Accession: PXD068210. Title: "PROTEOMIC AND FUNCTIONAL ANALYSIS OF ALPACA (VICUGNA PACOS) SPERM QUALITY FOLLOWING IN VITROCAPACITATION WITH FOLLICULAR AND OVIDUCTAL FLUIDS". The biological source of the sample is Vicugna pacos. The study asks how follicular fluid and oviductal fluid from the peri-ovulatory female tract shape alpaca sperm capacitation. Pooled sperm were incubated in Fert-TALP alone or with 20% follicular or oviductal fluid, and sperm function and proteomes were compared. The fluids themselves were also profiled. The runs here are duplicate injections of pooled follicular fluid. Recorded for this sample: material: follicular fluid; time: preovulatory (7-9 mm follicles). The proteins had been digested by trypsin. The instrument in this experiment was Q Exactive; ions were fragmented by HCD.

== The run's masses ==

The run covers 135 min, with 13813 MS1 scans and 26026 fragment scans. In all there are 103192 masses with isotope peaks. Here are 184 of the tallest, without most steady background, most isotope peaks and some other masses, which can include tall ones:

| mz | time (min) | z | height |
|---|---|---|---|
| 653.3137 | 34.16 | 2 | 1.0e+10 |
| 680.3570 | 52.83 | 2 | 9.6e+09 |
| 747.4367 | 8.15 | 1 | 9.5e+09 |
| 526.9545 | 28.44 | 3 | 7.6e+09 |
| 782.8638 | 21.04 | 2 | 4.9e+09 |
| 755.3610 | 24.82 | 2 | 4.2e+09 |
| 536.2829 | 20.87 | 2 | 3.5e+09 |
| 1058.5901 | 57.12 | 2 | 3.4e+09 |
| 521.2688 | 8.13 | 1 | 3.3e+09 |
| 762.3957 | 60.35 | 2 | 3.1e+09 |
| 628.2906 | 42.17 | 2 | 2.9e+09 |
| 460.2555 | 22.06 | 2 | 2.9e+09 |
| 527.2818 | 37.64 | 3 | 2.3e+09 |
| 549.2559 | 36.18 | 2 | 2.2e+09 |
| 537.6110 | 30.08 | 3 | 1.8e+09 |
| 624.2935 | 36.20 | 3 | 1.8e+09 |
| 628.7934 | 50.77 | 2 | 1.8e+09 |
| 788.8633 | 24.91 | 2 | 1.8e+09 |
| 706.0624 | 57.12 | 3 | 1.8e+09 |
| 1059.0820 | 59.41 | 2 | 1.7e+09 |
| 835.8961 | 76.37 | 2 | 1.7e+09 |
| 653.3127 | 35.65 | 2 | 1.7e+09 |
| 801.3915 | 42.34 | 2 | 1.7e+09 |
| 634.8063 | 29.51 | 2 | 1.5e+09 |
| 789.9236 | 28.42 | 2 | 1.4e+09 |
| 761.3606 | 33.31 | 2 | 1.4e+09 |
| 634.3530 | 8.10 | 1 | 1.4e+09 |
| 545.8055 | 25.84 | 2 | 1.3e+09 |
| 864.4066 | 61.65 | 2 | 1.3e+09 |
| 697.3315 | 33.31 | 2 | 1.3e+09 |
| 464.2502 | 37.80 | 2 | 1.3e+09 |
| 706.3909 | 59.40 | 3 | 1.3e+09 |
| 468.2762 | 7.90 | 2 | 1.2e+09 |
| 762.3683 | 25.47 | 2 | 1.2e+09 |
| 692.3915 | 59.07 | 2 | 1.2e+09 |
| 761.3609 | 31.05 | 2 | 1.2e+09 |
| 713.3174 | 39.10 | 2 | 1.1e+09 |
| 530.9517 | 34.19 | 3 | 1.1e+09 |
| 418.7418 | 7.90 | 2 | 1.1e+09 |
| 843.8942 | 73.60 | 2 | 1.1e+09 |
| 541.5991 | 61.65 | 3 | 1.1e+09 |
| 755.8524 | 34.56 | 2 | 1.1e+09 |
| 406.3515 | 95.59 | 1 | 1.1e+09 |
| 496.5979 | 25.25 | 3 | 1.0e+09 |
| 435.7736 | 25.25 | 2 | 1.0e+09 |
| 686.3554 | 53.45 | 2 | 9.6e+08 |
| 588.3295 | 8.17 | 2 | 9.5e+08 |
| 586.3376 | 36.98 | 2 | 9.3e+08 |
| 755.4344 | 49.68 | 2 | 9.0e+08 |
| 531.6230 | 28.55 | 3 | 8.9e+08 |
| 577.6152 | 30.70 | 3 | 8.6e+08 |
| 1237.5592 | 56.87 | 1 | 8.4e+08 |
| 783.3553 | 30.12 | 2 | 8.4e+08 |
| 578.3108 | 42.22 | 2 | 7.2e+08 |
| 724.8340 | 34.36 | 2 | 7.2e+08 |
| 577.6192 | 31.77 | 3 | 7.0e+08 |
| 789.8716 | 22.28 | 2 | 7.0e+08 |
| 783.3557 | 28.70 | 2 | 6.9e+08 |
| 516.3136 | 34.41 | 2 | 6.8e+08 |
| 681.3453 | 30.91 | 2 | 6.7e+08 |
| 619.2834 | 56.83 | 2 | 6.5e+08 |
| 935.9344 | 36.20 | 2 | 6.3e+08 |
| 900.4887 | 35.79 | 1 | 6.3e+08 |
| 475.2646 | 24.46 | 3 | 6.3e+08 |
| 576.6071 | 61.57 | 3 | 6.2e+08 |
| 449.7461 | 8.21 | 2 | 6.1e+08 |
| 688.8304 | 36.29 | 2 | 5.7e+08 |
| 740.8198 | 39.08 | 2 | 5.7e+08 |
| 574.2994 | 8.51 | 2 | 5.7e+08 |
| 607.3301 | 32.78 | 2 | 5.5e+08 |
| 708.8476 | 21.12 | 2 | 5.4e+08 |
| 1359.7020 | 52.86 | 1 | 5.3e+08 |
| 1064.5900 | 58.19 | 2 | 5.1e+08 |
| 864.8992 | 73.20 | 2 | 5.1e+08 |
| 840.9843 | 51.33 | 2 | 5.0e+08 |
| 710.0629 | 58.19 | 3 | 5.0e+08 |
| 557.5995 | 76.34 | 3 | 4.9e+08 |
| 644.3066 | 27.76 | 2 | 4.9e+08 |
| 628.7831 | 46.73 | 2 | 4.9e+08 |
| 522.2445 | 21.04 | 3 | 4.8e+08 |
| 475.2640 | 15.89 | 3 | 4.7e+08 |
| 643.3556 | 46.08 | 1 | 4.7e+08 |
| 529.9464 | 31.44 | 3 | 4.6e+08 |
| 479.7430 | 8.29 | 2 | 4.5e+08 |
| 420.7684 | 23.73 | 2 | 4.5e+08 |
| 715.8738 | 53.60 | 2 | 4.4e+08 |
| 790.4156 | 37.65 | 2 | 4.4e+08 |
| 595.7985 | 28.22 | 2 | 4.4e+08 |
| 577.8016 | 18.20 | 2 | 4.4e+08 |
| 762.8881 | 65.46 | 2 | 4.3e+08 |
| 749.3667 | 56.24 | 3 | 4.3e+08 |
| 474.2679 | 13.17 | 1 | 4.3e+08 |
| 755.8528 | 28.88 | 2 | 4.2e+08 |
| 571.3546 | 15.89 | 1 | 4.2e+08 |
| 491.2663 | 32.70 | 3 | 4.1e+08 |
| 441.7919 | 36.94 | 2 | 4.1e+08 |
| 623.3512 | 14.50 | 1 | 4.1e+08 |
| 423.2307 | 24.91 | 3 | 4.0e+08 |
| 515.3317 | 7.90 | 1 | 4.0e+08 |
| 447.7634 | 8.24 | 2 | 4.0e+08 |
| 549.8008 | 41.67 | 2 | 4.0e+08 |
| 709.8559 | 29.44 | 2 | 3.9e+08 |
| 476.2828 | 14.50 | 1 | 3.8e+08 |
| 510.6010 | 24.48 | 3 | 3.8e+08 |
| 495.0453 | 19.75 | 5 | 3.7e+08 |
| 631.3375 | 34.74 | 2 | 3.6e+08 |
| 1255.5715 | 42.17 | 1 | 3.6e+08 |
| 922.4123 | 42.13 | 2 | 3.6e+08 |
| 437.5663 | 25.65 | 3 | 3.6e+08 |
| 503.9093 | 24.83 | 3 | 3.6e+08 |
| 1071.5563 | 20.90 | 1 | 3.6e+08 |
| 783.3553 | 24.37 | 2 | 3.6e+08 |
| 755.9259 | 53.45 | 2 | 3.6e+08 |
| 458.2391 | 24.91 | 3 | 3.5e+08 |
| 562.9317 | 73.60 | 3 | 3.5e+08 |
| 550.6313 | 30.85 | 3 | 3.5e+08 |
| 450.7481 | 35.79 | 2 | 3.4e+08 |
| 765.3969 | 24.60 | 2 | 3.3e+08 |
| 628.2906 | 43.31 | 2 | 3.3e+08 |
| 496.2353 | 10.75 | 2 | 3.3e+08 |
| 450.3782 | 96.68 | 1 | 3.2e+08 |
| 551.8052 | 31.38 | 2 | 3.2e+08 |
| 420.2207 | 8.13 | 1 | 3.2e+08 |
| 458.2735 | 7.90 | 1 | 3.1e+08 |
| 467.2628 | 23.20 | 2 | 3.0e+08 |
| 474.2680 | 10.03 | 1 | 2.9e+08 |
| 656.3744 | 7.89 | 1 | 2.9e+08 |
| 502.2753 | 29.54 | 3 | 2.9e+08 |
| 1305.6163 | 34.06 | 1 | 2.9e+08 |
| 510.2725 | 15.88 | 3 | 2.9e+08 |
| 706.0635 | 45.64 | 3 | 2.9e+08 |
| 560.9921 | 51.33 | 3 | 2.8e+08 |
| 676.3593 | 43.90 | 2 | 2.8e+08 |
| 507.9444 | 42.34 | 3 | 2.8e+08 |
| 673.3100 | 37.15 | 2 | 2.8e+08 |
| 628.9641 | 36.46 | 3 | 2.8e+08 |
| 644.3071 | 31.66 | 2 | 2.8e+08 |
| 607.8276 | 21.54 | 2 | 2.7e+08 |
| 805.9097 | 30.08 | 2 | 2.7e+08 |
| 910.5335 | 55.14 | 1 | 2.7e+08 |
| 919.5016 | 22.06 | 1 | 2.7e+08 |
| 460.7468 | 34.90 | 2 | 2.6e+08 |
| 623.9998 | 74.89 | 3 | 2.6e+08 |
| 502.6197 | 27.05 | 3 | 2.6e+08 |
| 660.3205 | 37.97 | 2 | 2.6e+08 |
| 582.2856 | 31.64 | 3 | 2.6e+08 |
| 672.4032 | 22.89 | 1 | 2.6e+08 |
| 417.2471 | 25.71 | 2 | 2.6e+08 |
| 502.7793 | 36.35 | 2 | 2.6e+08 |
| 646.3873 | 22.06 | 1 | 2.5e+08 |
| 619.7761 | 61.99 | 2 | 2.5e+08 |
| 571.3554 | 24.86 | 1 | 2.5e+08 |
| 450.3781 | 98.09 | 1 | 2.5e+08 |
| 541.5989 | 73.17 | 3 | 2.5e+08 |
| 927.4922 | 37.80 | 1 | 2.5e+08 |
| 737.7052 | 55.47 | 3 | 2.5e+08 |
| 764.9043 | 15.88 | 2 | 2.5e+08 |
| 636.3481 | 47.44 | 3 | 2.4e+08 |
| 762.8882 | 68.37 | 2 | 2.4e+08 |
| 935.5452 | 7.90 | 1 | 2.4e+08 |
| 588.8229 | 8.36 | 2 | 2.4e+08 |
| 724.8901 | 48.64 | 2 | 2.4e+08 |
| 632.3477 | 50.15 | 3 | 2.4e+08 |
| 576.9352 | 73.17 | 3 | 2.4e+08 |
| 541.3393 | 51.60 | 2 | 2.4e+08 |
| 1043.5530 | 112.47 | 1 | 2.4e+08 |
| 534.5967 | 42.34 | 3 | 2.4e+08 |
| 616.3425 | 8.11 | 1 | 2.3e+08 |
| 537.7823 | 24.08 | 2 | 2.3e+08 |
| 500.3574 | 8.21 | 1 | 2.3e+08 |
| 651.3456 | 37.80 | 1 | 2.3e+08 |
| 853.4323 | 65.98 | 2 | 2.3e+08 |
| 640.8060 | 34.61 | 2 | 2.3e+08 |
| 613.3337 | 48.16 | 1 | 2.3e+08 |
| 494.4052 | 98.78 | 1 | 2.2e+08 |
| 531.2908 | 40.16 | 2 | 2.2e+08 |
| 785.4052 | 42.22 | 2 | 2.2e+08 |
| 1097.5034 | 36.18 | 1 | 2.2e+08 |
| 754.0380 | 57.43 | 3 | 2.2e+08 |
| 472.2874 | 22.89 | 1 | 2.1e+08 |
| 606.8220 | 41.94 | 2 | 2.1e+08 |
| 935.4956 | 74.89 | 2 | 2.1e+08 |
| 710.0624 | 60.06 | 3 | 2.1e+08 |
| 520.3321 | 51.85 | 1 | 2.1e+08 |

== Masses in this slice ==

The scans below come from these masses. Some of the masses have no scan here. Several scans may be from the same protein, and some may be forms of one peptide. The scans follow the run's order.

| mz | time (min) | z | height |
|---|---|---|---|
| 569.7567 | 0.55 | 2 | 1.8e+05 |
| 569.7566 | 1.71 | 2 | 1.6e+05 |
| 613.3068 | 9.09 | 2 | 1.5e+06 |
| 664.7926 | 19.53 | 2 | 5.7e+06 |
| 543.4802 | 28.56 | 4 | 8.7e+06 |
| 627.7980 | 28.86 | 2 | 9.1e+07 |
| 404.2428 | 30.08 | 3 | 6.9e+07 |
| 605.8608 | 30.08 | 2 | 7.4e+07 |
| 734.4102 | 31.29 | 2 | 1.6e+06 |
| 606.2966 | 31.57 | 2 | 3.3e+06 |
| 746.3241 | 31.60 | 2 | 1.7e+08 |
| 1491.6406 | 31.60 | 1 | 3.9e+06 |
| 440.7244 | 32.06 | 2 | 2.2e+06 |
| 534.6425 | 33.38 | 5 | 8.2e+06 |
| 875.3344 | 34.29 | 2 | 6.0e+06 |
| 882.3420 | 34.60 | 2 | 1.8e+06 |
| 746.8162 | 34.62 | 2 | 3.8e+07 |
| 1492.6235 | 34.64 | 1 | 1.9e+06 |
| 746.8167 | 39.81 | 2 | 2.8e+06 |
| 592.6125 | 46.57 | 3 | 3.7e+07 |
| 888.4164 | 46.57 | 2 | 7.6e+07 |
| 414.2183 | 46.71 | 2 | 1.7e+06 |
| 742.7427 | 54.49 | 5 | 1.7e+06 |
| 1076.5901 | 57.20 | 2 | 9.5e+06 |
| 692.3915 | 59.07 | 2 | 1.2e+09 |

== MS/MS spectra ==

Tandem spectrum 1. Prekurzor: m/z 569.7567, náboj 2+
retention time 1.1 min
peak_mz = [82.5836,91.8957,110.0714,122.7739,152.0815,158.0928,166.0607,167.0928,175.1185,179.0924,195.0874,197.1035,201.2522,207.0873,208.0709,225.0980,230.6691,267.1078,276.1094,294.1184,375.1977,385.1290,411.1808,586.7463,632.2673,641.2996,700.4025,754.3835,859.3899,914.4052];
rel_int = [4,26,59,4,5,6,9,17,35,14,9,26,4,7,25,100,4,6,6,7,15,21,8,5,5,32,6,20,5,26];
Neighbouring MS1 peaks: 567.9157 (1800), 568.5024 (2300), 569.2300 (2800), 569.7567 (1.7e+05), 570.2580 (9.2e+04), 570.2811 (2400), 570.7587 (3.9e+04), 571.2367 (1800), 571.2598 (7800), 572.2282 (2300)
Marked peaks:
mz,ion
175.1185,y1
375.1977,y3
641.2996,y5
754.3835,y6
914.4052,y7
225.0980,b2
385.1290,b3
158.0928,y1-NH3
207.0873,b2-H2O
197.1035,a2
267.1078,HE internal
411.1808,HC(+57.02)I internal
110.0714,immonium H
Possible sequences:
1) SHC(+57.02)IHEAER, probability 99%
Source protein: Albumin (ALB, A0A6I9IHM8)

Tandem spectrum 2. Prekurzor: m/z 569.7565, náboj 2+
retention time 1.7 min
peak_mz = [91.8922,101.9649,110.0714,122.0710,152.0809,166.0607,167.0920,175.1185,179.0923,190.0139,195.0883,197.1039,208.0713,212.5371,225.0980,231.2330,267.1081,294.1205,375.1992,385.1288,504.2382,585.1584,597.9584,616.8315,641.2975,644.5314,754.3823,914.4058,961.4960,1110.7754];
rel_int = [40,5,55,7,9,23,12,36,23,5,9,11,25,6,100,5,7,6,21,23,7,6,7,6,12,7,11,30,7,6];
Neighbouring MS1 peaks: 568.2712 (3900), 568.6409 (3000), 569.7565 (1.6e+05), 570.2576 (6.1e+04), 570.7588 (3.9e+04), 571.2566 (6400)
The same precursor as scan 1. Shared peaks include scan 1's b2, b3, y1, y3, y5, y6 and y7.
Marked peaks:
mz,ion
175.1185,y1
375.1992,y3
504.2382,y4
641.2975,y5
754.3823,y6
914.4058,y7
225.0980,b2
385.1288,b3
197.1039,a2
267.1081,HE internal
110.0714,immonium H
Possible sequences:
1) SHC(+57.02)IHEAER, probability 99%
Source protein: Albumin (ALB, A0A6I9IHM8)

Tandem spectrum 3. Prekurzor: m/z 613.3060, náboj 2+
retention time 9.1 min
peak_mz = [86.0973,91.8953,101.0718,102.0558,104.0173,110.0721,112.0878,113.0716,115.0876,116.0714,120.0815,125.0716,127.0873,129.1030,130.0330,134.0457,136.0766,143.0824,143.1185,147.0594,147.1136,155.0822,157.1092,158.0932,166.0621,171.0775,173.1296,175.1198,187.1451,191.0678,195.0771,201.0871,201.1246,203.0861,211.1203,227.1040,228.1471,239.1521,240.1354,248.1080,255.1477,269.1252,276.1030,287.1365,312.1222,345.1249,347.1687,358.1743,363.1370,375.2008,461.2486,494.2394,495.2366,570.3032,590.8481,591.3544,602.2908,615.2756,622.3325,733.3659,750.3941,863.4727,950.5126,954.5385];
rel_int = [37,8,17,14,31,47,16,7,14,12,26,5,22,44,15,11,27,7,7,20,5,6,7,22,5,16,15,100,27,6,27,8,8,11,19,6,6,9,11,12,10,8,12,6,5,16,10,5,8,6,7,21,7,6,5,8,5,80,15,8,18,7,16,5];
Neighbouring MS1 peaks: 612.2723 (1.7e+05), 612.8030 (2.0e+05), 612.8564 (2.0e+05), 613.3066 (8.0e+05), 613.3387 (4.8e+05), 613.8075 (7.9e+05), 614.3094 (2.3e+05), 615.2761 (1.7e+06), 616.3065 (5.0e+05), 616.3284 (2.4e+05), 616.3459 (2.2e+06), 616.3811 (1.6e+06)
Marked peaks:
mz,ion
175.1198,y1
347.1687,y3
494.2394,y4
622.3325,y5
750.3941,y6
863.4727,y7
950.5126,y8
276.1030,b2
363.1370,b3
157.1092,y1-H2O
158.0932,y1-NH3
733.3659,y6-NH3
345.1249,b3-H2O
358.1743,b6-NH3^2
147.0594,a1
248.1080,a2
86.0973,immonium L/I
101.0718,immonium Q
112.0878,immonium R-NH3
120.0815,immonium F
Possible sequences:
1) C(+71.04)TSIQKFGDR, probability 70%
Source protein: Albumin (ALB, A0A6I9IHM8), if the peptide is right

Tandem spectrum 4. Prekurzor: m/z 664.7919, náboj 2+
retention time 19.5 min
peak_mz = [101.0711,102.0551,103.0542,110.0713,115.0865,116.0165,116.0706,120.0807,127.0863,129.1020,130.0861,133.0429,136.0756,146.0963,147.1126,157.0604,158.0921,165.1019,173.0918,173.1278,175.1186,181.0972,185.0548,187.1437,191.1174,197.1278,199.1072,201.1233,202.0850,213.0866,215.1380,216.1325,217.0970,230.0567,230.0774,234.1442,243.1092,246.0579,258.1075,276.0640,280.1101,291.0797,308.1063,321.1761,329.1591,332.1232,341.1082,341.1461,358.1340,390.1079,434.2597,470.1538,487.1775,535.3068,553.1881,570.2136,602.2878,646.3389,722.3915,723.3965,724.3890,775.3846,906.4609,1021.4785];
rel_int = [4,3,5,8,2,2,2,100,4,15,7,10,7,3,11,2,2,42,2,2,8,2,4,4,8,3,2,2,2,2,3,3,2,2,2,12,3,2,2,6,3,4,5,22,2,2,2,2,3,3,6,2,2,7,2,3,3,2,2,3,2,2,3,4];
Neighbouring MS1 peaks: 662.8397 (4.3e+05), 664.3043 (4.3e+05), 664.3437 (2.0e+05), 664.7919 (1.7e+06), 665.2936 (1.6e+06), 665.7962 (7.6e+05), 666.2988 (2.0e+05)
Marked peaks:
mz,ion
147.1126,y1
234.1442,y2
321.1761,y3
434.2597,y4
535.3068,y5
1021.4785,y9
308.1063,b2
129.1020,y1-H2O
130.0861,y1-NH3
216.1325,y2-H2O
646.3389,y6-H2O
775.3846,y7-NH3
280.1101,a2
173.1278,IS-CO internal
187.1437,TI-CO internal
197.1278,TI-H2O internal
201.1233,IS internal
215.1380,TI internal
230.0774,DN internal
243.1092,NQ internal
258.1075,QE internal
276.0640,C(+57.02)D internal
358.1340,DNQ internal
390.1079,C(+57.02)DN internal
487.1775,DNQE internal
101.0711,immonium Q
102.0551,immonium E
120.0807,immonium F
133.0429,immonium C(cam)
Possible sequences:
1) FC(+57.02)DNQETISSK, probability 99%
Source protein: Albumin (ALB, A0A6I9IHM8)

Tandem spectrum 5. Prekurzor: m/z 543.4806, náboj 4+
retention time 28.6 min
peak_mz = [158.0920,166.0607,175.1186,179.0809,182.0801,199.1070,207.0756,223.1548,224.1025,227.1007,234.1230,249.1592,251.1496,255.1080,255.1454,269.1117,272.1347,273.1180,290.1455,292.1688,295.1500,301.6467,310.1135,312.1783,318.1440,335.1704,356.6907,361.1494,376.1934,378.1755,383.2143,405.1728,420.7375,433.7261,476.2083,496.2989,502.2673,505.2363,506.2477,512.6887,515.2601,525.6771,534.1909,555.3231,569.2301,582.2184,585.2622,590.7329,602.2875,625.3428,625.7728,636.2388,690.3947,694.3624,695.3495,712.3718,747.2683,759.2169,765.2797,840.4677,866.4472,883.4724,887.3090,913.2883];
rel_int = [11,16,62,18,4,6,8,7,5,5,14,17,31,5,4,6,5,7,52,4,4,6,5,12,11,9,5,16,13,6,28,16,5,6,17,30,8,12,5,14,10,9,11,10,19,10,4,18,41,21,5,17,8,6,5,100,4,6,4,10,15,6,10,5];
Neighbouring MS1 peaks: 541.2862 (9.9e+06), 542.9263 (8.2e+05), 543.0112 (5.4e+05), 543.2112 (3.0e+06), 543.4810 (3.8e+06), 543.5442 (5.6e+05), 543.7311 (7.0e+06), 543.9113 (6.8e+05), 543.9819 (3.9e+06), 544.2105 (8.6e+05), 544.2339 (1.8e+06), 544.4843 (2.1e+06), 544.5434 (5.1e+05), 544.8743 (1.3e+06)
Marked peaks:
mz,ion
175.1186,y1
290.1455,y2
405.1728,y3
476.2083,y4
636.2388,y5
765.2797,y6
251.1496,b2
590.7329,b9^2
158.0920,y1-NH3
272.1347,y2-H2O
273.1180,y2-NH3
310.1135,y5-NH3^2
747.2683,y6-H2O
582.2184,b9-NH3^2
223.1548,a2
Possible sequences:
1) IHK(+43.01)EC(+57.02)C(+57.02)HGDLLEC(+57.02)ADDR, probability 60%
Source protein: Albumin (ALB, A0A6I9IHM8), if the peptide is right

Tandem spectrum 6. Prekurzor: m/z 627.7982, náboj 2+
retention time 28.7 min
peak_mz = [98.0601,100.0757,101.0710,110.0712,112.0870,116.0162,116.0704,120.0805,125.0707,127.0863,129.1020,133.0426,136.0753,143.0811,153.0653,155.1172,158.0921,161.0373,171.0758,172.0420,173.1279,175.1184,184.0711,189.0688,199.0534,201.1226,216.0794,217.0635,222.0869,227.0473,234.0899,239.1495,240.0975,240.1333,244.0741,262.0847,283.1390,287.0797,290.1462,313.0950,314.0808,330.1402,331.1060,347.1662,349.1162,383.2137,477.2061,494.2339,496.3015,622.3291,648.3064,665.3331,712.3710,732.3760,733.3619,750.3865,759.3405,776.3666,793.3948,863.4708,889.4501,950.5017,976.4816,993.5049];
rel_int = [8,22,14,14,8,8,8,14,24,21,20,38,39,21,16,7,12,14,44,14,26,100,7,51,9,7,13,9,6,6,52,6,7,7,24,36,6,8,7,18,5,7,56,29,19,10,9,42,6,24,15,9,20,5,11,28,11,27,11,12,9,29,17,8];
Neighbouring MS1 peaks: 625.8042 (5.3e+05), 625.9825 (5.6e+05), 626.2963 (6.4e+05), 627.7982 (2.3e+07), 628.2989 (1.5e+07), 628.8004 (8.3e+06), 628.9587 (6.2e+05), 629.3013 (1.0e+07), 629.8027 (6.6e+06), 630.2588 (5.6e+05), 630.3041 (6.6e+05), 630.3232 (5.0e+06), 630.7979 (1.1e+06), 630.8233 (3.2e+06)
Marked peaks:
mz,ion
175.1184,y1
290.1462,y2
347.1662,y3
494.2339,y4
665.3331,y5
793.3948,y6
993.5049,y8
262.0847,b2
349.1162,b3
158.0921,y1-NH3
330.1402,y3-NH3
477.2061,y4-NH3
648.3064,y5-NH3
776.3666,y6-NH3
889.4501,y7-NH3
976.4816,y8-NH3
244.0741,b2-H2O
331.1060,b3-H2O
133.0426,a1
234.0899,a2
173.1279,SI-CO internal
201.1226,SI internal
101.0710,immonium Q
112.0870,immonium R-NH3
120.0805,immonium F
Possible sequences:
1) C(+57.02)TSIQK(+43.01)FGDR, probability 40%
Source protein: Albumin (ALB, A0A6I9IHM8), if the peptide is right

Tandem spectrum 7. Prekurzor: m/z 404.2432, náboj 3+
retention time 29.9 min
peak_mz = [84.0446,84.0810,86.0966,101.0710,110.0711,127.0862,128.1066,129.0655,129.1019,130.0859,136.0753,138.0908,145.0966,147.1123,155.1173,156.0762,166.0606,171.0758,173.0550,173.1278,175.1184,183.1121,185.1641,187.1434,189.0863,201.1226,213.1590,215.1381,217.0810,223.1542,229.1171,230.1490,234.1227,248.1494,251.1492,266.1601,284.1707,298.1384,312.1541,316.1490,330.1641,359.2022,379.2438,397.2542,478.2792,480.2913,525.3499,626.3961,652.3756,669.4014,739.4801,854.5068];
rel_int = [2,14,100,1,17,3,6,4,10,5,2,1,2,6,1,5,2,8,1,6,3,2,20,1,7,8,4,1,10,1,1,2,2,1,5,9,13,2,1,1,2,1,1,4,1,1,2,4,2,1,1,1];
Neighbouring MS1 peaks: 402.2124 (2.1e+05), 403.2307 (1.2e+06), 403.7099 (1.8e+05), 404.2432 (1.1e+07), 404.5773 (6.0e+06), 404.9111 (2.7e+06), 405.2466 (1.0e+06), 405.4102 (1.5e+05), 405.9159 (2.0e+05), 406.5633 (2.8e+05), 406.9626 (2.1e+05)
Marked peaks: -
Possible sequences: no peptide assigned

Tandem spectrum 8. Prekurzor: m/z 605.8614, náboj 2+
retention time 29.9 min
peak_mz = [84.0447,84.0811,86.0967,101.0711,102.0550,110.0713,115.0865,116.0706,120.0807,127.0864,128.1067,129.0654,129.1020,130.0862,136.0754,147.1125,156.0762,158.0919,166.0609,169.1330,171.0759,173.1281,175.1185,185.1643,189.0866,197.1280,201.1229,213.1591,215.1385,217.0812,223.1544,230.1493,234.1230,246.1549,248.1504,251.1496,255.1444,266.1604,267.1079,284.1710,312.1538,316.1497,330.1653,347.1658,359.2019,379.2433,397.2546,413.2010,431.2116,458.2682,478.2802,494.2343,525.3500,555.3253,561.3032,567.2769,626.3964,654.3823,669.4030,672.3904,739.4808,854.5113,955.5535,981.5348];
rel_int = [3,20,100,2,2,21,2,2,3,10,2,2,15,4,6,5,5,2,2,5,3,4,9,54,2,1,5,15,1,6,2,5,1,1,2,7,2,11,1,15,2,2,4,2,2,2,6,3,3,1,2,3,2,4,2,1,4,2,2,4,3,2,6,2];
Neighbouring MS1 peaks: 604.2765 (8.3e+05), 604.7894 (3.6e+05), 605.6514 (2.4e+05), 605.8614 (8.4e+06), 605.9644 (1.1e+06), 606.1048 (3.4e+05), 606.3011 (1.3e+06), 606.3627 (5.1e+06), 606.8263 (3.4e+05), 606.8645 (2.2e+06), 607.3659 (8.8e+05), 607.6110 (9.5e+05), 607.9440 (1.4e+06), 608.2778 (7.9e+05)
Marked peaks: -
Possible sequences: no peptide assigned

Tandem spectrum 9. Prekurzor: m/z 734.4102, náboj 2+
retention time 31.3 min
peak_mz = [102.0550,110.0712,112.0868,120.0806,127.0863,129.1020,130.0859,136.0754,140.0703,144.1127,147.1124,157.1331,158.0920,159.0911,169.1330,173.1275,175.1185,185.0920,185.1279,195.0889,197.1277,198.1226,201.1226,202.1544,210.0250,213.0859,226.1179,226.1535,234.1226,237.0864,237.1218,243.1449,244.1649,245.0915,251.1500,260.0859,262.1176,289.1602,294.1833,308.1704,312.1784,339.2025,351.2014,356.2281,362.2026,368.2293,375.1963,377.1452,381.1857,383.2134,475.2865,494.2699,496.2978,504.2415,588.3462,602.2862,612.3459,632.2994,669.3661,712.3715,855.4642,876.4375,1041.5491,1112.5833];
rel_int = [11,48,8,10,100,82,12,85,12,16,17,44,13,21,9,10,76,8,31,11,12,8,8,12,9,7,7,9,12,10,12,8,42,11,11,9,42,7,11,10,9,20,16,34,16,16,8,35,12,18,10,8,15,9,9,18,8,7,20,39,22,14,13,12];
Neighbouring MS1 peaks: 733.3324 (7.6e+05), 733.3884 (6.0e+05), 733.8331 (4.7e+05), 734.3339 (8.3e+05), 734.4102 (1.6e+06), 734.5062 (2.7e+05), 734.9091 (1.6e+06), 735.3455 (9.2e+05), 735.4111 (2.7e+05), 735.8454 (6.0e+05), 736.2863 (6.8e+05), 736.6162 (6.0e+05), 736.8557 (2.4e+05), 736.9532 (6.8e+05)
Marked peaks:
mz,ion
147.1124,y1
362.2026,y3
475.2865,y4
612.3459,y5
669.3661,y6
855.4642,y8
1041.5491,y9
1112.5833,y10
185.1279,b2
356.2281,b3
129.1020,y1-H2O
130.0859,y1-NH3
339.2025,b3-NH3
157.1331,a2
308.1704,GHL internal
381.1857,SVGH internal
110.0712,immonium H
159.0911,immonium W
Possible sequences:
1) ALK(+43.01)AWSVGHLSQK, probability 90%
Source protein: Albumin (ALB, A0A6I9IHM8)

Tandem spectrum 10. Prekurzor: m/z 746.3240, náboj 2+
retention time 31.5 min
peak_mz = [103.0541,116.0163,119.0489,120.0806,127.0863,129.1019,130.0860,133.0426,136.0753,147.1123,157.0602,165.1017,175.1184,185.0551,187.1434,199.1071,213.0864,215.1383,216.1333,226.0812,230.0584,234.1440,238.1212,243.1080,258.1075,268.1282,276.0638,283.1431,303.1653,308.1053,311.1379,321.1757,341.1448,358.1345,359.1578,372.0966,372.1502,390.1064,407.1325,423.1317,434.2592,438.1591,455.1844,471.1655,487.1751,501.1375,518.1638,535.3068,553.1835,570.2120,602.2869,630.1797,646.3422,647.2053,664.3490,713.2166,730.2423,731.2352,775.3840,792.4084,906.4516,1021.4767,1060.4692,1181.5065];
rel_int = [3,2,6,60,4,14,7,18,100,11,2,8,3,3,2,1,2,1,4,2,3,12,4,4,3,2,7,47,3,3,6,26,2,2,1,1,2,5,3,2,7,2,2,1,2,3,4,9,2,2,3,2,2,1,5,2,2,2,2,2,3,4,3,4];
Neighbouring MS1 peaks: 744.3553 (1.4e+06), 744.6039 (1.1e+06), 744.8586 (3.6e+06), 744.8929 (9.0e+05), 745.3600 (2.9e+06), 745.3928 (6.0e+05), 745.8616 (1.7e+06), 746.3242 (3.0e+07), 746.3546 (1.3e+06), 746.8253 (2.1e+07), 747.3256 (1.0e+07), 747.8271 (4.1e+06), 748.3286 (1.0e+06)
Against scan 4, the neutral mass is about 163.06 Da heavier. Shared peaks include scan 4's y1, y2, y3, y4, y5 and y9. Shifted by that mass: scan 4's b2 to 471.1655 (b3 here).
Marked peaks:
mz,ion
147.1123,y1
234.1440,y2
321.1757,y3
434.2592,y4
535.3068,y5
664.3490,y6
792.4084,y7
906.4516,y8
1021.4767,y9
1181.5065,y10
311.1379,b2
471.1655,b3
129.1019,y1-H2O
130.0860,y1-NH3
216.1333,y2-H2O
303.1653,y3-H2O
646.3422,y6-H2O
775.3840,y7-NH3
283.1431,a2
187.1434,TI-CO internal
215.1383,TI internal
243.1080,NQ internal
258.1075,QE internal
276.0638,C(+57.02)D internal
308.1053,FC(+57.02) internal
341.1448,QET-H2O internal
358.1345,DNQ internal
359.1578,QET internal
372.1502,NQE internal
390.1064,C(+57.02)DN internal
423.1317,FC(+57.02)D internal
487.1751,DNQE internal
518.1638,C(+57.02)DNQ internal
120.0806,immonium F
133.0426,immonium C(cam)
136.0753,immonium Y
Possible sequences:
1) YFC(+57.02)DNQETISSK, probability 99%
Source protein: Albumin (ALB, A0A6I9IHM8)

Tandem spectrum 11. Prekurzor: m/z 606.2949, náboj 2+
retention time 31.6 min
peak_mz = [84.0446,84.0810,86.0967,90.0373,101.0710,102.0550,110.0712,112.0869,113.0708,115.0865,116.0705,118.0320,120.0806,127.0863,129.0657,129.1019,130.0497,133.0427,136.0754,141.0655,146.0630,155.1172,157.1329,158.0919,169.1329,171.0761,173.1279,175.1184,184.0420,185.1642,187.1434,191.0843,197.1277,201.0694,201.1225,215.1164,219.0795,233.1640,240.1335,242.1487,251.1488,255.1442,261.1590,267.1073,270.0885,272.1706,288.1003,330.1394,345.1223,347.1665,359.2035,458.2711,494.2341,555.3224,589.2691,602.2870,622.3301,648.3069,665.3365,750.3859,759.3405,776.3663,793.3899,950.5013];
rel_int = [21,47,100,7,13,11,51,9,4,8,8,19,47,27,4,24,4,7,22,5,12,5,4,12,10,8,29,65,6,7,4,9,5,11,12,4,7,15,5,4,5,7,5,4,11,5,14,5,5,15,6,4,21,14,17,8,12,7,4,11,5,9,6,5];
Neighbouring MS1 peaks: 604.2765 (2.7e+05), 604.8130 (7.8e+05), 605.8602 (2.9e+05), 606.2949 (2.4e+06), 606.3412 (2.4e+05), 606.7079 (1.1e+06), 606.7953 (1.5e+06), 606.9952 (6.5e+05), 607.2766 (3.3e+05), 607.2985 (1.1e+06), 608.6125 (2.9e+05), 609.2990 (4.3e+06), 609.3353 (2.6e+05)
Marked peaks:
mz,ion
175.1184,y1
347.1665,y3
494.2341,y4
622.3301,y5
750.3859,y6
950.5013,y8
158.0919,y1-NH3
330.1394,y3-NH3
133.0427,a1
84.0446,immonium Q-NH3
84.0810,immonium K-NH3
86.0967,immonium L/I
101.0710,immonium Q
112.0869,immonium R-NH3
120.0806,immonium F
Possible sequences:
1) C(+57.02)TSIQKFGDR, probability 90%
Source protein: Albumin (ALB, A0A6I9IHM8)

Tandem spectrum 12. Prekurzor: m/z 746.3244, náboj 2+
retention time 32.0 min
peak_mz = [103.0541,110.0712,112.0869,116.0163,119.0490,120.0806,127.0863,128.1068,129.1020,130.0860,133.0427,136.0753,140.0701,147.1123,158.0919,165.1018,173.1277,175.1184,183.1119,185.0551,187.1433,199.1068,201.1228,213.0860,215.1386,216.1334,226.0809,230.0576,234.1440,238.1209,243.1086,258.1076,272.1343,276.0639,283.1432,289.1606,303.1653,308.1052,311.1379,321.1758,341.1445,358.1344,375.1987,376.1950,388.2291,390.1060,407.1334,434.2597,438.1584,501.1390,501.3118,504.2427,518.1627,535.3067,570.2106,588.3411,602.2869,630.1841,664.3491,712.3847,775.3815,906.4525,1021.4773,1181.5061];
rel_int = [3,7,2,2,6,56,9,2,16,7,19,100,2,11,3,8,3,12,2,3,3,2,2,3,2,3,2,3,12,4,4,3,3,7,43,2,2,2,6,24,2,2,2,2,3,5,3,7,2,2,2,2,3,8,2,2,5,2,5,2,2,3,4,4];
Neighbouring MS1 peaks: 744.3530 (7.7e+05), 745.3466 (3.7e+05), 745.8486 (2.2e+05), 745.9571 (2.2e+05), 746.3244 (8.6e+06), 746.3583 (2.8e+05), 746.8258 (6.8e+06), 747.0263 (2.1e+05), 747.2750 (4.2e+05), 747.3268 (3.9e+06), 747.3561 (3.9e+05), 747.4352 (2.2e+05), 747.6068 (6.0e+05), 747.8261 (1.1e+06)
The same precursor as scan 10. Shared peaks include that scan's y2, y3, y4, y5, y6, y8, y9 and y10.
Marked peaks:
mz,ion
147.1123,y1
234.1440,y2
321.1758,y3
434.2597,y4
535.3067,y5
664.3491,y6
906.4525,y8
1021.4773,y9
1181.5061,y10
311.1379,b2
129.1020,y1-H2O
130.0860,y1-NH3
216.1334,y2-H2O
303.1653,y3-H2O
775.3815,y7-NH3
283.1432,a2
173.1277,IS-CO internal
183.1119,IS-H2O internal
187.1433,TI-CO internal
201.1228,IS internal
215.1386,TI internal
243.1086,NQ internal
258.1076,QE internal
276.0639,C(+57.02)D internal
308.1052,FC(+57.02) internal
358.1344,DNQ internal
390.1060,C(+57.02)DN internal
518.1627,C(+57.02)DNQ internal
120.0806,immonium F
133.0427,immonium C(cam)
136.0753,immonium Y
Possible sequences:
1) YFC(+57.02)DNQETISSK, probability 99%
Source protein: Albumin (ALB, A0A6I9IHM8)

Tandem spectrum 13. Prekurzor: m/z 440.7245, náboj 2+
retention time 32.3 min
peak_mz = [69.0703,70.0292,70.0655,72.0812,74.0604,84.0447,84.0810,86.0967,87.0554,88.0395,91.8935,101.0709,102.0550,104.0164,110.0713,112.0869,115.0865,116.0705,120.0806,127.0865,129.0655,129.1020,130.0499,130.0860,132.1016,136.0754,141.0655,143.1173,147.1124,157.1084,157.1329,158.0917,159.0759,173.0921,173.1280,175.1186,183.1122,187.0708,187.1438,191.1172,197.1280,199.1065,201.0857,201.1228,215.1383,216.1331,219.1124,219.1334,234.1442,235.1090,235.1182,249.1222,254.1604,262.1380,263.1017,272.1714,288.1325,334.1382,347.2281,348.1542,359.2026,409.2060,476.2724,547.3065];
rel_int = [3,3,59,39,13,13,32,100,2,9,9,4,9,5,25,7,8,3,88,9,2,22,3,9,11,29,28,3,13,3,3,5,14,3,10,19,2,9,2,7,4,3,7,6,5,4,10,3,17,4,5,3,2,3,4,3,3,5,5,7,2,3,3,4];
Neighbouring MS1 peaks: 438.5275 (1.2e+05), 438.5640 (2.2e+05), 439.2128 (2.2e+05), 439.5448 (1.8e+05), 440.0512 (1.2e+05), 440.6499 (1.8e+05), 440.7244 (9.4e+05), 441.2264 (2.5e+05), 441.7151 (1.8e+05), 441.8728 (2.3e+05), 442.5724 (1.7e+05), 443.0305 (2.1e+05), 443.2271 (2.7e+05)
Marked peaks:
mz,ion
147.1124,y1
234.1442,y2
347.2281,y3
476.2724,y4
547.3065,y5
187.0708,b2
334.1382,b3
129.1020,y1-H2O
130.0860,y1-NH3
216.1331,y2-H2O
159.0759,a2
348.1542,FAE internal
84.0447,immonium E-H2O
84.0810,immonium K-NH3
86.0967,immonium L/I
88.0395,immonium D
102.0550,immonium E
120.0806,immonium F
Possible sequences:
1) ADFAEISK, probability 99%
Source protein: Albumin (ALB, A0A6I9IHM8)

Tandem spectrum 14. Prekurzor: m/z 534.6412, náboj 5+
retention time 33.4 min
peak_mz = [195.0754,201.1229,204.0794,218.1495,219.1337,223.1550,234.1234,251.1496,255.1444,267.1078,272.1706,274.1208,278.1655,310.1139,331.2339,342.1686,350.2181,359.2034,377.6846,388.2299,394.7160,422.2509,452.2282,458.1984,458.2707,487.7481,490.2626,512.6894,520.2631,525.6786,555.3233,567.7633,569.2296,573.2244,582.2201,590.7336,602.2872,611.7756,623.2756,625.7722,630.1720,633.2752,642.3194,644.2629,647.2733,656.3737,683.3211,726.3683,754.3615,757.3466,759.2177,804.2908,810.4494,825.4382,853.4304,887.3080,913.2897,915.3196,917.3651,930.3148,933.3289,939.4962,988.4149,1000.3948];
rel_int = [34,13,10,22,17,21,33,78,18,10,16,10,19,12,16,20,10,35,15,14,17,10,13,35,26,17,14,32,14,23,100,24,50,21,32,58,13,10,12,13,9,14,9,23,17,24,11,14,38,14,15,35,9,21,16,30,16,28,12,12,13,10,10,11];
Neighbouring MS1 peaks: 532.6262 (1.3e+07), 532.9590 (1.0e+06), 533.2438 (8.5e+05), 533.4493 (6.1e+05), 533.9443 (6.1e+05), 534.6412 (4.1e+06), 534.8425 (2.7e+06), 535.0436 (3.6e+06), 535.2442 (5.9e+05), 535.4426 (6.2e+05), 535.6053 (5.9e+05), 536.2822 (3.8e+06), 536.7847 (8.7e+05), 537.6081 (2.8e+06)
Marked peaks:
mz,ion
218.1495,y2
331.2339,y3
394.7160,y7^2
452.2282,y8^2
487.7481,y9^2
567.7633,y10^2
251.1496,b2
422.2509,b3
590.7336,b9^2
647.2733,b10^2
201.1229,y2-NH3
656.3737,y6-NH3
623.2756,y11-H2O^2
582.2201,b9-NH3^2
223.1550,a2
310.1139,HGD internal
458.1984,ADDR internal
Possible sequences:
1) IHK(+43.01)EC(+57.02)C(+57.02)HGDLLEC(+57.02)ADDRADLAK, probability 40%
Source protein: Albumin (ALB, A0A6I9IHM8), if the peptide is right

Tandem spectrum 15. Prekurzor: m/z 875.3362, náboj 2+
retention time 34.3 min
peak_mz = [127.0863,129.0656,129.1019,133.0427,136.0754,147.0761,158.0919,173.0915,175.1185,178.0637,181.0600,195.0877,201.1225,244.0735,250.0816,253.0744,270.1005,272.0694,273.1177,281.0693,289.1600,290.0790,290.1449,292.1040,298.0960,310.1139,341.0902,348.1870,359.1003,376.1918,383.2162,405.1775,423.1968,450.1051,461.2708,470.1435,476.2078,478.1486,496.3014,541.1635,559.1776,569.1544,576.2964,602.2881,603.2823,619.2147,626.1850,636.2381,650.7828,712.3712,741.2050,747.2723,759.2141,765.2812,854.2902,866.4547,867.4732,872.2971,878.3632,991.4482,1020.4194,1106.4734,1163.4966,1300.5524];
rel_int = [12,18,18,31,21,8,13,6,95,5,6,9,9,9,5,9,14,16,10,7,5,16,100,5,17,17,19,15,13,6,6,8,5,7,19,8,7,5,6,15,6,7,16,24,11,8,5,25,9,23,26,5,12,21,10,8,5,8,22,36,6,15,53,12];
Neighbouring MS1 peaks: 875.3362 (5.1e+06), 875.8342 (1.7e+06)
Marked peaks:
mz,ion
175.1185,y1
290.1449,y2
476.2078,y4
636.2381,y5
765.2812,y6
878.3632,y7
991.4482,y8
1106.4734,y9
1163.4966,y10
1300.5524,y11
650.7828,y11^2
290.0790,b2
450.1051,b3
759.2141,b6
872.2971,b7
158.0919,y1-NH3
273.1177,y2-NH3
619.2147,y5-NH3
747.2723,y6-H2O
272.0694,b2-H2O
569.1544,b4-H2O
741.2050,b6-H2O
854.2902,b7-H2O
195.0877,HG internal
270.1005,C(+57.02)H-CO internal
298.0960,C(+57.02)H internal
310.1139,HGD internal
423.1968,HGDL internal
470.1435,C(+57.02)HGD internal
133.0427,immonium C(cam)
Possible sequences:
1) EC(+57.02)C(+57.02)HGDLLEC(+57.02)ADDR, probability 99%
Source protein: Albumin (ALB, A0A6I9IHM8)

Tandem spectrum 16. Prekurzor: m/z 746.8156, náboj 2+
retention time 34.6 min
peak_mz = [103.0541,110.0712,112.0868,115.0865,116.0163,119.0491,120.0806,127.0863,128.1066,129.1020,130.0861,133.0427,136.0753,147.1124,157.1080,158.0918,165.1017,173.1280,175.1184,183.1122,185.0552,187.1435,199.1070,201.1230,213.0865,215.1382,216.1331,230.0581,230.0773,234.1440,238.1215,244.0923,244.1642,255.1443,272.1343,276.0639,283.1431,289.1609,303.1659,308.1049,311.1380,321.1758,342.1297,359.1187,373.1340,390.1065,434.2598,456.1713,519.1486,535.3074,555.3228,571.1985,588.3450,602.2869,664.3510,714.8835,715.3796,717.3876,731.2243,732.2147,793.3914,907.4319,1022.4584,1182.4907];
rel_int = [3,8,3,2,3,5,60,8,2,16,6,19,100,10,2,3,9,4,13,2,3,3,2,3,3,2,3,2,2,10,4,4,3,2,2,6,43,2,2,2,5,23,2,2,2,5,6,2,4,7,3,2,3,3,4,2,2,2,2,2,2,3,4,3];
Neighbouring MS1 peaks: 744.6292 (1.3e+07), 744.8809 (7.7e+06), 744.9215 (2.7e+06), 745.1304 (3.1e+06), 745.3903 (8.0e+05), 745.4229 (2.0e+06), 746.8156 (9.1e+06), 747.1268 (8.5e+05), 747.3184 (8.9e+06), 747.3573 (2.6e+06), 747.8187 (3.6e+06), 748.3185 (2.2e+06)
Relative to scan 12, this peptide measures about 0.98 Da heavier. Recurring here: that scan's b2, y1, y2, y3, y4, y5 and y6. Moved by the same mass: scan 12's y8 to 907.4319, y9 to 1022.4584, y10 to 1182.4907.
Marked peaks:
mz,ion
147.1124,y1
234.1440,y2
321.1758,y3
434.2598,y4
535.3074,y5
664.3510,y6
793.3914,y7
907.4319,y8
1022.4584,y9
1182.4907,y10
311.1380,b2
129.1020,y1-H2O
130.0861,y1-NH3
216.1331,y2-H2O
303.1659,y3-H2O
283.1431,a2
173.1280,IS-CO internal
183.1122,IS-H2O internal
187.1435,TI-CO internal
201.1230,IS internal
215.1382,TI internal
230.0773,DN internal
244.0923,NQ(+0.98) internal
276.0639,C(+57.02)D internal
308.1049,FC(+57.02) internal
359.1187,DNQ(+0.98) internal
373.1340,NQ(+0.98)E internal
390.1065,C(+57.02)DN internal
519.1486,C(+57.02)DNQ(+0.98) internal
120.0806,immonium F
133.0427,immonium C(cam)
136.0753,immonium Y
Possible sequences:
1) YFC(+57.02)DNQ(+0.98)ETISSK, probability 95%
Source protein: Albumin (ALB, A0A6I9IHM8)

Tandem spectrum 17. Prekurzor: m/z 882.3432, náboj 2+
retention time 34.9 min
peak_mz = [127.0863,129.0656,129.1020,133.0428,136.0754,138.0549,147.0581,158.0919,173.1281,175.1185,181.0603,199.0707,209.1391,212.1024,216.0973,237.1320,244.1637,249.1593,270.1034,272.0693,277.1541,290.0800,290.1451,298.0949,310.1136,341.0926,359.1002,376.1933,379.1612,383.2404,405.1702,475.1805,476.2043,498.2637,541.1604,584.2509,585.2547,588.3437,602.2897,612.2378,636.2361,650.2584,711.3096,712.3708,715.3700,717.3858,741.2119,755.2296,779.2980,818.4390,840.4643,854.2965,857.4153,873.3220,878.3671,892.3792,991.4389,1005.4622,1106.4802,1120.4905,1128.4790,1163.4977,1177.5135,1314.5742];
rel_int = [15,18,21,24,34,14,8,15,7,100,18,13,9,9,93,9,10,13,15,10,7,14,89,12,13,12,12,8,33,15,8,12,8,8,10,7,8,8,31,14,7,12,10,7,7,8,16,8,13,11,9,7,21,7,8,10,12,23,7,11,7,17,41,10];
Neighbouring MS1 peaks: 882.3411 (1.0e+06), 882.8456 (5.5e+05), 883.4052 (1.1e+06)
Against scan 15, this peptide measures about 14.01 Da heavier. Recurring here: that scan's b2, y1, y2 and y4. Moved by the same mass: scan 15's y5 to 650.2584, y6 to 779.2980, y7 to 892.3792, y8 to 1005.4622, y9 to 1120.4905.
Marked peaks:
mz,ion
175.1185,y1
290.1451,y2
405.1702,y3
476.2043,y4
650.2584,y5
779.2980,y6
892.3792,y7
1005.4622,y8
1120.4905,y9
1177.5135,y10
1314.5742,y11
290.0800,b2
158.0919,y1-NH3
272.0693,b2-H2O
741.2119,b6-H2O
854.2965,b7-H2O
310.1136,HGD internal
133.0428,immonium C(cam)
Possible sequences:
1) EC(+57.02)C(+57.02)HGDLLEC(+71.04)ADDR, probability 90%
Source protein: Albumin (ALB, A0A6I9IHM8)

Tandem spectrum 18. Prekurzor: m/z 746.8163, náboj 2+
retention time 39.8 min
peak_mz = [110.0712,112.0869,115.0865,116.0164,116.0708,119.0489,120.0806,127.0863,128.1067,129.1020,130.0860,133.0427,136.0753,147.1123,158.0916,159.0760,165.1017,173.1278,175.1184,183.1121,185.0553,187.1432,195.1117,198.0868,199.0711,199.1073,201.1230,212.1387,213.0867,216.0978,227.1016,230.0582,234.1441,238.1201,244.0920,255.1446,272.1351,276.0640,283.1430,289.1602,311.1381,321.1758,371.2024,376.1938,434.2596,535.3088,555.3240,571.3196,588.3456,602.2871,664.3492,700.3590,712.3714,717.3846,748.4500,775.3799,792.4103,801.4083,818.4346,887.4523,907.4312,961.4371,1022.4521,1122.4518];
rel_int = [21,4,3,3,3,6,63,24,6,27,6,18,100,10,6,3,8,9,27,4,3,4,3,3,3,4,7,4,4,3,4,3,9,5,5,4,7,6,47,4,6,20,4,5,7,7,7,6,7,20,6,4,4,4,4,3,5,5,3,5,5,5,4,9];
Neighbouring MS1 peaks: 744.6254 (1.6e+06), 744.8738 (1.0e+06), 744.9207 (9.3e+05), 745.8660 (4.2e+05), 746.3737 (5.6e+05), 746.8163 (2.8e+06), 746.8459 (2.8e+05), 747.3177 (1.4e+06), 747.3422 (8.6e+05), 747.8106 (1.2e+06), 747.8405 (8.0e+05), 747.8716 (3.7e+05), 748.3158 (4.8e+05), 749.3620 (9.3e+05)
The same precursor as scan 16, but 5 min later. A modification may sit on another residue here, which would move the fragments between the two sites. The peaks in common include that scan's y1, y2, y3, y4, y5, y6, y8 and y9.
Marked peaks:
mz,ion
147.1123,y1
234.1441,y2
321.1758,y3
434.2596,y4
535.3088,y5
664.3492,y6
792.4103,y7
907.4312,y8
1022.4521,y9
311.1381,b2
129.1020,y1-H2O
130.0860,y1-NH3
775.3799,y7-NH3
283.1430,a2
173.1278,IS-CO internal
183.1121,IS-H2O internal
201.1230,IS internal
216.0978,N(+0.98)Q-CO internal
244.0920,N(+0.98)Q internal
276.0640,C(+57.02)D internal
120.0806,immonium F
133.0427,immonium C(cam)
136.0753,immonium Y
Possible sequences:
1) YFC(+57.02)DN(+0.98)QETISSK, probability 95%
2) YFC(+57.02)DNQ(+0.98)ETISSK, probability 5%
The site of the modification is ambiguous.
Source protein: Albumin (ALB, A0A6I9IHM8)

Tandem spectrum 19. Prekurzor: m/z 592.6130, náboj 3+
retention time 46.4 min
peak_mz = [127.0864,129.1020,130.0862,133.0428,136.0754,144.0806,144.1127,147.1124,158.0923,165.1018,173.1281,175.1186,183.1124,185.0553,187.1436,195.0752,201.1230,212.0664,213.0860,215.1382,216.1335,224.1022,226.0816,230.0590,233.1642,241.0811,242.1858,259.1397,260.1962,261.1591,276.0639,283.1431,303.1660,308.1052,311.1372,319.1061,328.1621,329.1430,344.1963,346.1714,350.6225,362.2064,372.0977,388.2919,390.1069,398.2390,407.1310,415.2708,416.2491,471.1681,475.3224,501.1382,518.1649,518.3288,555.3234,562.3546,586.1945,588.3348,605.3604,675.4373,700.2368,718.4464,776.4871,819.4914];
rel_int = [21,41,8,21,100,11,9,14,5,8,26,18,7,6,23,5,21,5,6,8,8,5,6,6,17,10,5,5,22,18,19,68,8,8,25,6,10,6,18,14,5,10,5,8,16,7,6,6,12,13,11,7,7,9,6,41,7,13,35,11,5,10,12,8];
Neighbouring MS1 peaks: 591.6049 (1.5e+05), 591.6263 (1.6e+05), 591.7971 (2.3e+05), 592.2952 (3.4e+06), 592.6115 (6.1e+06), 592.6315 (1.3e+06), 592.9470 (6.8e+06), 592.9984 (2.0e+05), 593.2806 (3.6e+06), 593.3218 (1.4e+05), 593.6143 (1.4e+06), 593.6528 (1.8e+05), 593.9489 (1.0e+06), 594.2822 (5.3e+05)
Against scan 12, the neutral mass is about 284.18 Da heavier. Recurring here: that scan's b2 and y1. Moved by the same mass: that scan's y2 to 518.3288 (y4 here), y3 to 605.3604 (y5 here), y4 to 718.4464 (y6 here), y5 to 819.4914 (y7 here).
Marked peaks:
mz,ion
147.1124,y1
260.1962,y2
518.3288,y4
605.3604,y5
718.4464,y6
819.4914,y7
311.1372,b2
471.1681,b3
586.1945,b4
700.2368,b5
129.1020,y1-H2O
130.0862,y1-NH3
242.1858,y2-H2O
588.3348,y5-NH3
283.1431,a2
328.1621,SSK(+43.01)-H2O internal
346.1714,SSK(+43.01) internal
390.1069,C(+57.02)DN internal
518.1649,C(+57.02)DNQ internal
133.0428,immonium C(cam)
136.0754,immonium Y
Possible sequences:
1) YFC(+57.02)DNQETISSK(+43.01)LK, probability 85%
Source protein: Albumin (ALB, A0A6I9IHM8)

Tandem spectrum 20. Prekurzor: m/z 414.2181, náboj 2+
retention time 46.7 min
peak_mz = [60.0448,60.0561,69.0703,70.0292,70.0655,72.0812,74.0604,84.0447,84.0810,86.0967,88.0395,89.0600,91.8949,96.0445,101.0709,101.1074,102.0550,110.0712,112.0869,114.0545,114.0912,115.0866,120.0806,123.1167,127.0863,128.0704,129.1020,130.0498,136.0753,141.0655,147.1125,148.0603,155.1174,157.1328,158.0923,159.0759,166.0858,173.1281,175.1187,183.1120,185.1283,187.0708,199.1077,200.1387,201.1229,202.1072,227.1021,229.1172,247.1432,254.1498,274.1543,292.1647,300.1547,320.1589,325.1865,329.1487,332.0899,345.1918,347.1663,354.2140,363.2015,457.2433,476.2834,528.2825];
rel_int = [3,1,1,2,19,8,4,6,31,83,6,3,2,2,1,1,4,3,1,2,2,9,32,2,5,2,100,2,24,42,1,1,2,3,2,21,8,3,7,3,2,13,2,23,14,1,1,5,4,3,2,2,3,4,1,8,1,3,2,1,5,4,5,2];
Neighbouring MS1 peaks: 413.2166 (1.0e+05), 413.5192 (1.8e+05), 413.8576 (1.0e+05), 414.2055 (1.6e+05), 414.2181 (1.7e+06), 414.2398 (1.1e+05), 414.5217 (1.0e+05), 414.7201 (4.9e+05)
Marked peaks:
mz,ion
166.0858,y1
329.1487,y2
457.2433,y3
528.2825,y4
187.0708,b2
300.1547,b3
159.0759,a2
363.2015,AKY internal
476.2834,LAKY internal
84.0810,immonium K-NH3
86.0967,immonium L/I
88.0395,immonium D
101.1074,immonium K
120.0806,immonium F
136.0753,immonium Y
Possible sequences:
1) ADLAKYF, probability 40%
Source protein: Albumin (ALB, A0A6I9IHM8), if the peptide is right

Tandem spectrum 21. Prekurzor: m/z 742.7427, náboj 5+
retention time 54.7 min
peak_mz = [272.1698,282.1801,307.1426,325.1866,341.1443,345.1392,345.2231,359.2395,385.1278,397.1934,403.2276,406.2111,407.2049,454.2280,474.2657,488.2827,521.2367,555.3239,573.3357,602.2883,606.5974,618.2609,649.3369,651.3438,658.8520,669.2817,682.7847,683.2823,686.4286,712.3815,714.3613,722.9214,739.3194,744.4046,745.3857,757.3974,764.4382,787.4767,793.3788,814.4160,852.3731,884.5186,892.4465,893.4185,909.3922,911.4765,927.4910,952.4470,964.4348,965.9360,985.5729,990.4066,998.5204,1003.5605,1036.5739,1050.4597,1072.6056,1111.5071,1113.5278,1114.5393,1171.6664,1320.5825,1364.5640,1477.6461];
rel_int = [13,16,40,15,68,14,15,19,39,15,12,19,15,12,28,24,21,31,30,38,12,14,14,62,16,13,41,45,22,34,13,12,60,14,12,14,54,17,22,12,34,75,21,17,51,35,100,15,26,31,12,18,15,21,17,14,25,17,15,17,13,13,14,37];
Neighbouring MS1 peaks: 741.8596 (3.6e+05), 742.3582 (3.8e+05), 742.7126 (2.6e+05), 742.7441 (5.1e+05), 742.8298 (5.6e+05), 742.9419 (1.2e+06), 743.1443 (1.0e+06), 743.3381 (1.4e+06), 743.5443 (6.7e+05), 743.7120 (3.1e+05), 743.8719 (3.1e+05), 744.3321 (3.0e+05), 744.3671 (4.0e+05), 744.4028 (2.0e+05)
Marked peaks: -
Possible sequences: no confident match

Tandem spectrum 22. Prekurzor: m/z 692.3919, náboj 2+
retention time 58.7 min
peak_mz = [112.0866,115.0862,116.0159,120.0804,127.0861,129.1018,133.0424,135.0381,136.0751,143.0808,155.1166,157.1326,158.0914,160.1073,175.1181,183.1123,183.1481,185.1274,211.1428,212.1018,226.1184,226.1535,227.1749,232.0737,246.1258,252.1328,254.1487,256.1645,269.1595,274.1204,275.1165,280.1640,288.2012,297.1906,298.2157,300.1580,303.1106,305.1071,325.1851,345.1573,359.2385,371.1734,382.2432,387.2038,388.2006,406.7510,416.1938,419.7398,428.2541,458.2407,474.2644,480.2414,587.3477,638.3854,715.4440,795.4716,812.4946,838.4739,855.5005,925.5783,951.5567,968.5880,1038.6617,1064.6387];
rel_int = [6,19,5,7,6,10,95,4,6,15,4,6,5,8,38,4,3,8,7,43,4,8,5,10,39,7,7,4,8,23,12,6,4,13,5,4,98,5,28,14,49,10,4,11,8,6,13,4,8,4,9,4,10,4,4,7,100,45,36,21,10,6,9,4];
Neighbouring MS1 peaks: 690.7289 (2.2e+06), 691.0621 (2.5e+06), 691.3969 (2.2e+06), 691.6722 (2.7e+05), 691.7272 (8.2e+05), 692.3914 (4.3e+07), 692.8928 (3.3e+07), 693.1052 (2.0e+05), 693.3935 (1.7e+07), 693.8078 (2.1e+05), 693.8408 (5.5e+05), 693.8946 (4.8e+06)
Marked peaks:
mz,ion
175.1181,y1
288.2012,y2
359.2385,y3
474.2644,y4
587.3477,y5
855.5005,y7
428.2541,y7^2
968.5880,y8
143.0808,b2
303.1106,b3
416.1938,b4
158.0914,y1-NH3
838.4739,y7-NH3
419.7398,y7-NH3^2
951.5567,y8-NH3
1064.6387,y9-NH3
115.0862,a2
275.1165,a3
388.2006,a4
345.1573,AC(+57.02)L internal
382.2432,LPK(+43.01) internal
387.2038,C(+57.02)LL internal
458.2407,AC(+57.02)LL internal
112.0866,immonium R-NH3
133.0424,immonium C(cam)
Possible sequences:
1) AAC(+57.02)LLPK(+43.01)IDALR, probability 80%
Source protein: Albumin (ALB, A0A6I9IHM8), if the peptide is right

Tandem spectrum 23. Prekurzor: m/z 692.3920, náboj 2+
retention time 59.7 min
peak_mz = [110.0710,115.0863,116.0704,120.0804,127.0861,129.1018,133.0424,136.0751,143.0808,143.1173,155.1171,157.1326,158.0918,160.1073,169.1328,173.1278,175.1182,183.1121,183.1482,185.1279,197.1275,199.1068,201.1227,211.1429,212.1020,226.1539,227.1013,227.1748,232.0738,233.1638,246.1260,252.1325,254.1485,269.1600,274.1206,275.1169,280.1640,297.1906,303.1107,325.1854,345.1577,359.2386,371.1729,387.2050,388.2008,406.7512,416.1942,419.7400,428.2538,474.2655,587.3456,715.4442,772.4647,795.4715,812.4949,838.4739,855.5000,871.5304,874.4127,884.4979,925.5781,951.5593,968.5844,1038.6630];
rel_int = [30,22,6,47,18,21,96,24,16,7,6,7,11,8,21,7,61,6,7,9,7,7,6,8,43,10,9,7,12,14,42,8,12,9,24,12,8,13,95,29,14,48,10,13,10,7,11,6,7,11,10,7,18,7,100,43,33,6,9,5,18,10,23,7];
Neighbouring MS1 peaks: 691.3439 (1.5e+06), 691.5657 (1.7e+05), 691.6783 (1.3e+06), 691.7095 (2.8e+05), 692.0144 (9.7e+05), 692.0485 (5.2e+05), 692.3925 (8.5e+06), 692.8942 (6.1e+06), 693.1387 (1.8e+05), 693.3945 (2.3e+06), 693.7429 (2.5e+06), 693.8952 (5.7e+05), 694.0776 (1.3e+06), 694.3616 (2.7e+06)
Marked peaks:
mz,ion
175.1182,y1
359.2386,y3
474.2655,y4
587.3456,y5
855.5000,y7
428.2538,y7^2
968.5844,y8
143.0808,b2
303.1107,b3
416.1942,b4
158.0918,y1-NH3
838.4739,y7-NH3
419.7400,y7-NH3^2
951.5593,y8-NH3
115.0863,a2
275.1169,a3
388.2008,a4
345.1577,AC(+57.02)L internal
387.2050,C(+57.02)LL internal
133.0424,immonium C(cam)
Possible sequences:
1) AAC(+57.02)LLPK(+43.01)IDALR, probability 55%
Source protein: Albumin (ALB, A0A6I9IHM8), if the peptide is right

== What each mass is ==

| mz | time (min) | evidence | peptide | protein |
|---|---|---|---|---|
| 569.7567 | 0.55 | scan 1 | SHC(+57.02)IHEAER | ALB |
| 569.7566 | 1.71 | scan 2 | SHC(+57.02)IHEAER | ALB |
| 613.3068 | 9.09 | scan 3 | C(+71.04)TSIQKFGDR (uncertain) | ALB, if the peptide is right |
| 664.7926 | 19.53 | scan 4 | FC(+57.02)DNQETISSK | ALB |
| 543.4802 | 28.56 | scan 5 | IHK(+43.01)EC(+57.02)C(+57.02)HGDLLEC(+57.02)ADDR (uncertain) | ALB, if the peptide is right |
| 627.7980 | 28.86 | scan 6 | C(+57.02)TSIQK(+43.01)FGDR (only a guess) | ALB, if the peptide is right |
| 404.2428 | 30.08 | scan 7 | unknown | - |
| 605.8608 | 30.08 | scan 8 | unknown | - |
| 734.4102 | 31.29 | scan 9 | ALK(+43.01)AWSVGHLSQK | ALB |
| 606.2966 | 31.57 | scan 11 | C(+57.02)TSIQKFGDR | ALB |
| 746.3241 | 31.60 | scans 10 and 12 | YFC(+57.02)DNQETISSK | ALB |
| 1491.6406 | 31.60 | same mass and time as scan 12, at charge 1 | YFC(+57.02)DNQETISSK | ALB |
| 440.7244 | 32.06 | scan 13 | ADFAEISK | ALB |
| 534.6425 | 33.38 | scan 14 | IHK(+43.01)EC(+57.02)C(+57.02)HGDLLEC(+57.02)ADDRADLAK (only a guess) | ALB, if the peptide is right |
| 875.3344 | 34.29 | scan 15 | EC(+57.02)C(+57.02)HGDLLEC(+57.02)ADDR | ALB |
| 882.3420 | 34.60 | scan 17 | EC(+57.02)C(+57.02)HGDLLEC(+71.04)ADDR | ALB |
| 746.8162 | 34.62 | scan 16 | YFC(+57.02)DNQ(+0.98)ETISSK | ALB |
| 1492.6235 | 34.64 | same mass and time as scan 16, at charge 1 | YFC(+57.02)DNQ(+0.98)ETISSK | ALB |
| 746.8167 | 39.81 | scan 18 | YFC(+57.02)DN(+0.98)QETISSK (site uncertain) | ALB |
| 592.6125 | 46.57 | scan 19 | YFC(+57.02)DNQETISSK(+43.01)LK | ALB |
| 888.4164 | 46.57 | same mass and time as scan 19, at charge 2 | YFC(+57.02)DNQETISSK(+43.01)LK | ALB |
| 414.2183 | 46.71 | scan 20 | ADLAKYF (only a guess) | ALB, if the peptide is right |
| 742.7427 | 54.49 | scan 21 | unknown | - |
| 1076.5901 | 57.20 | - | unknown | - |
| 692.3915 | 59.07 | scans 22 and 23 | AAC(+57.02)LLPK(+43.01)IDALR (uncertain) | ALB, if the peptide is right |

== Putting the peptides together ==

- Scans 1, 2, 4, 9, 10, 11, 12, 13, 15, 16, 17, 18 and 19: 8 peptides of Albumin (ALB, A0A6I9IHM8). These scans cover residues 223-245, 249-256, 267-280, 286-299 and 310-318 of its 607 residues. Scans 3, 5, 6, 14, 20, 22 and 23 may belong here too.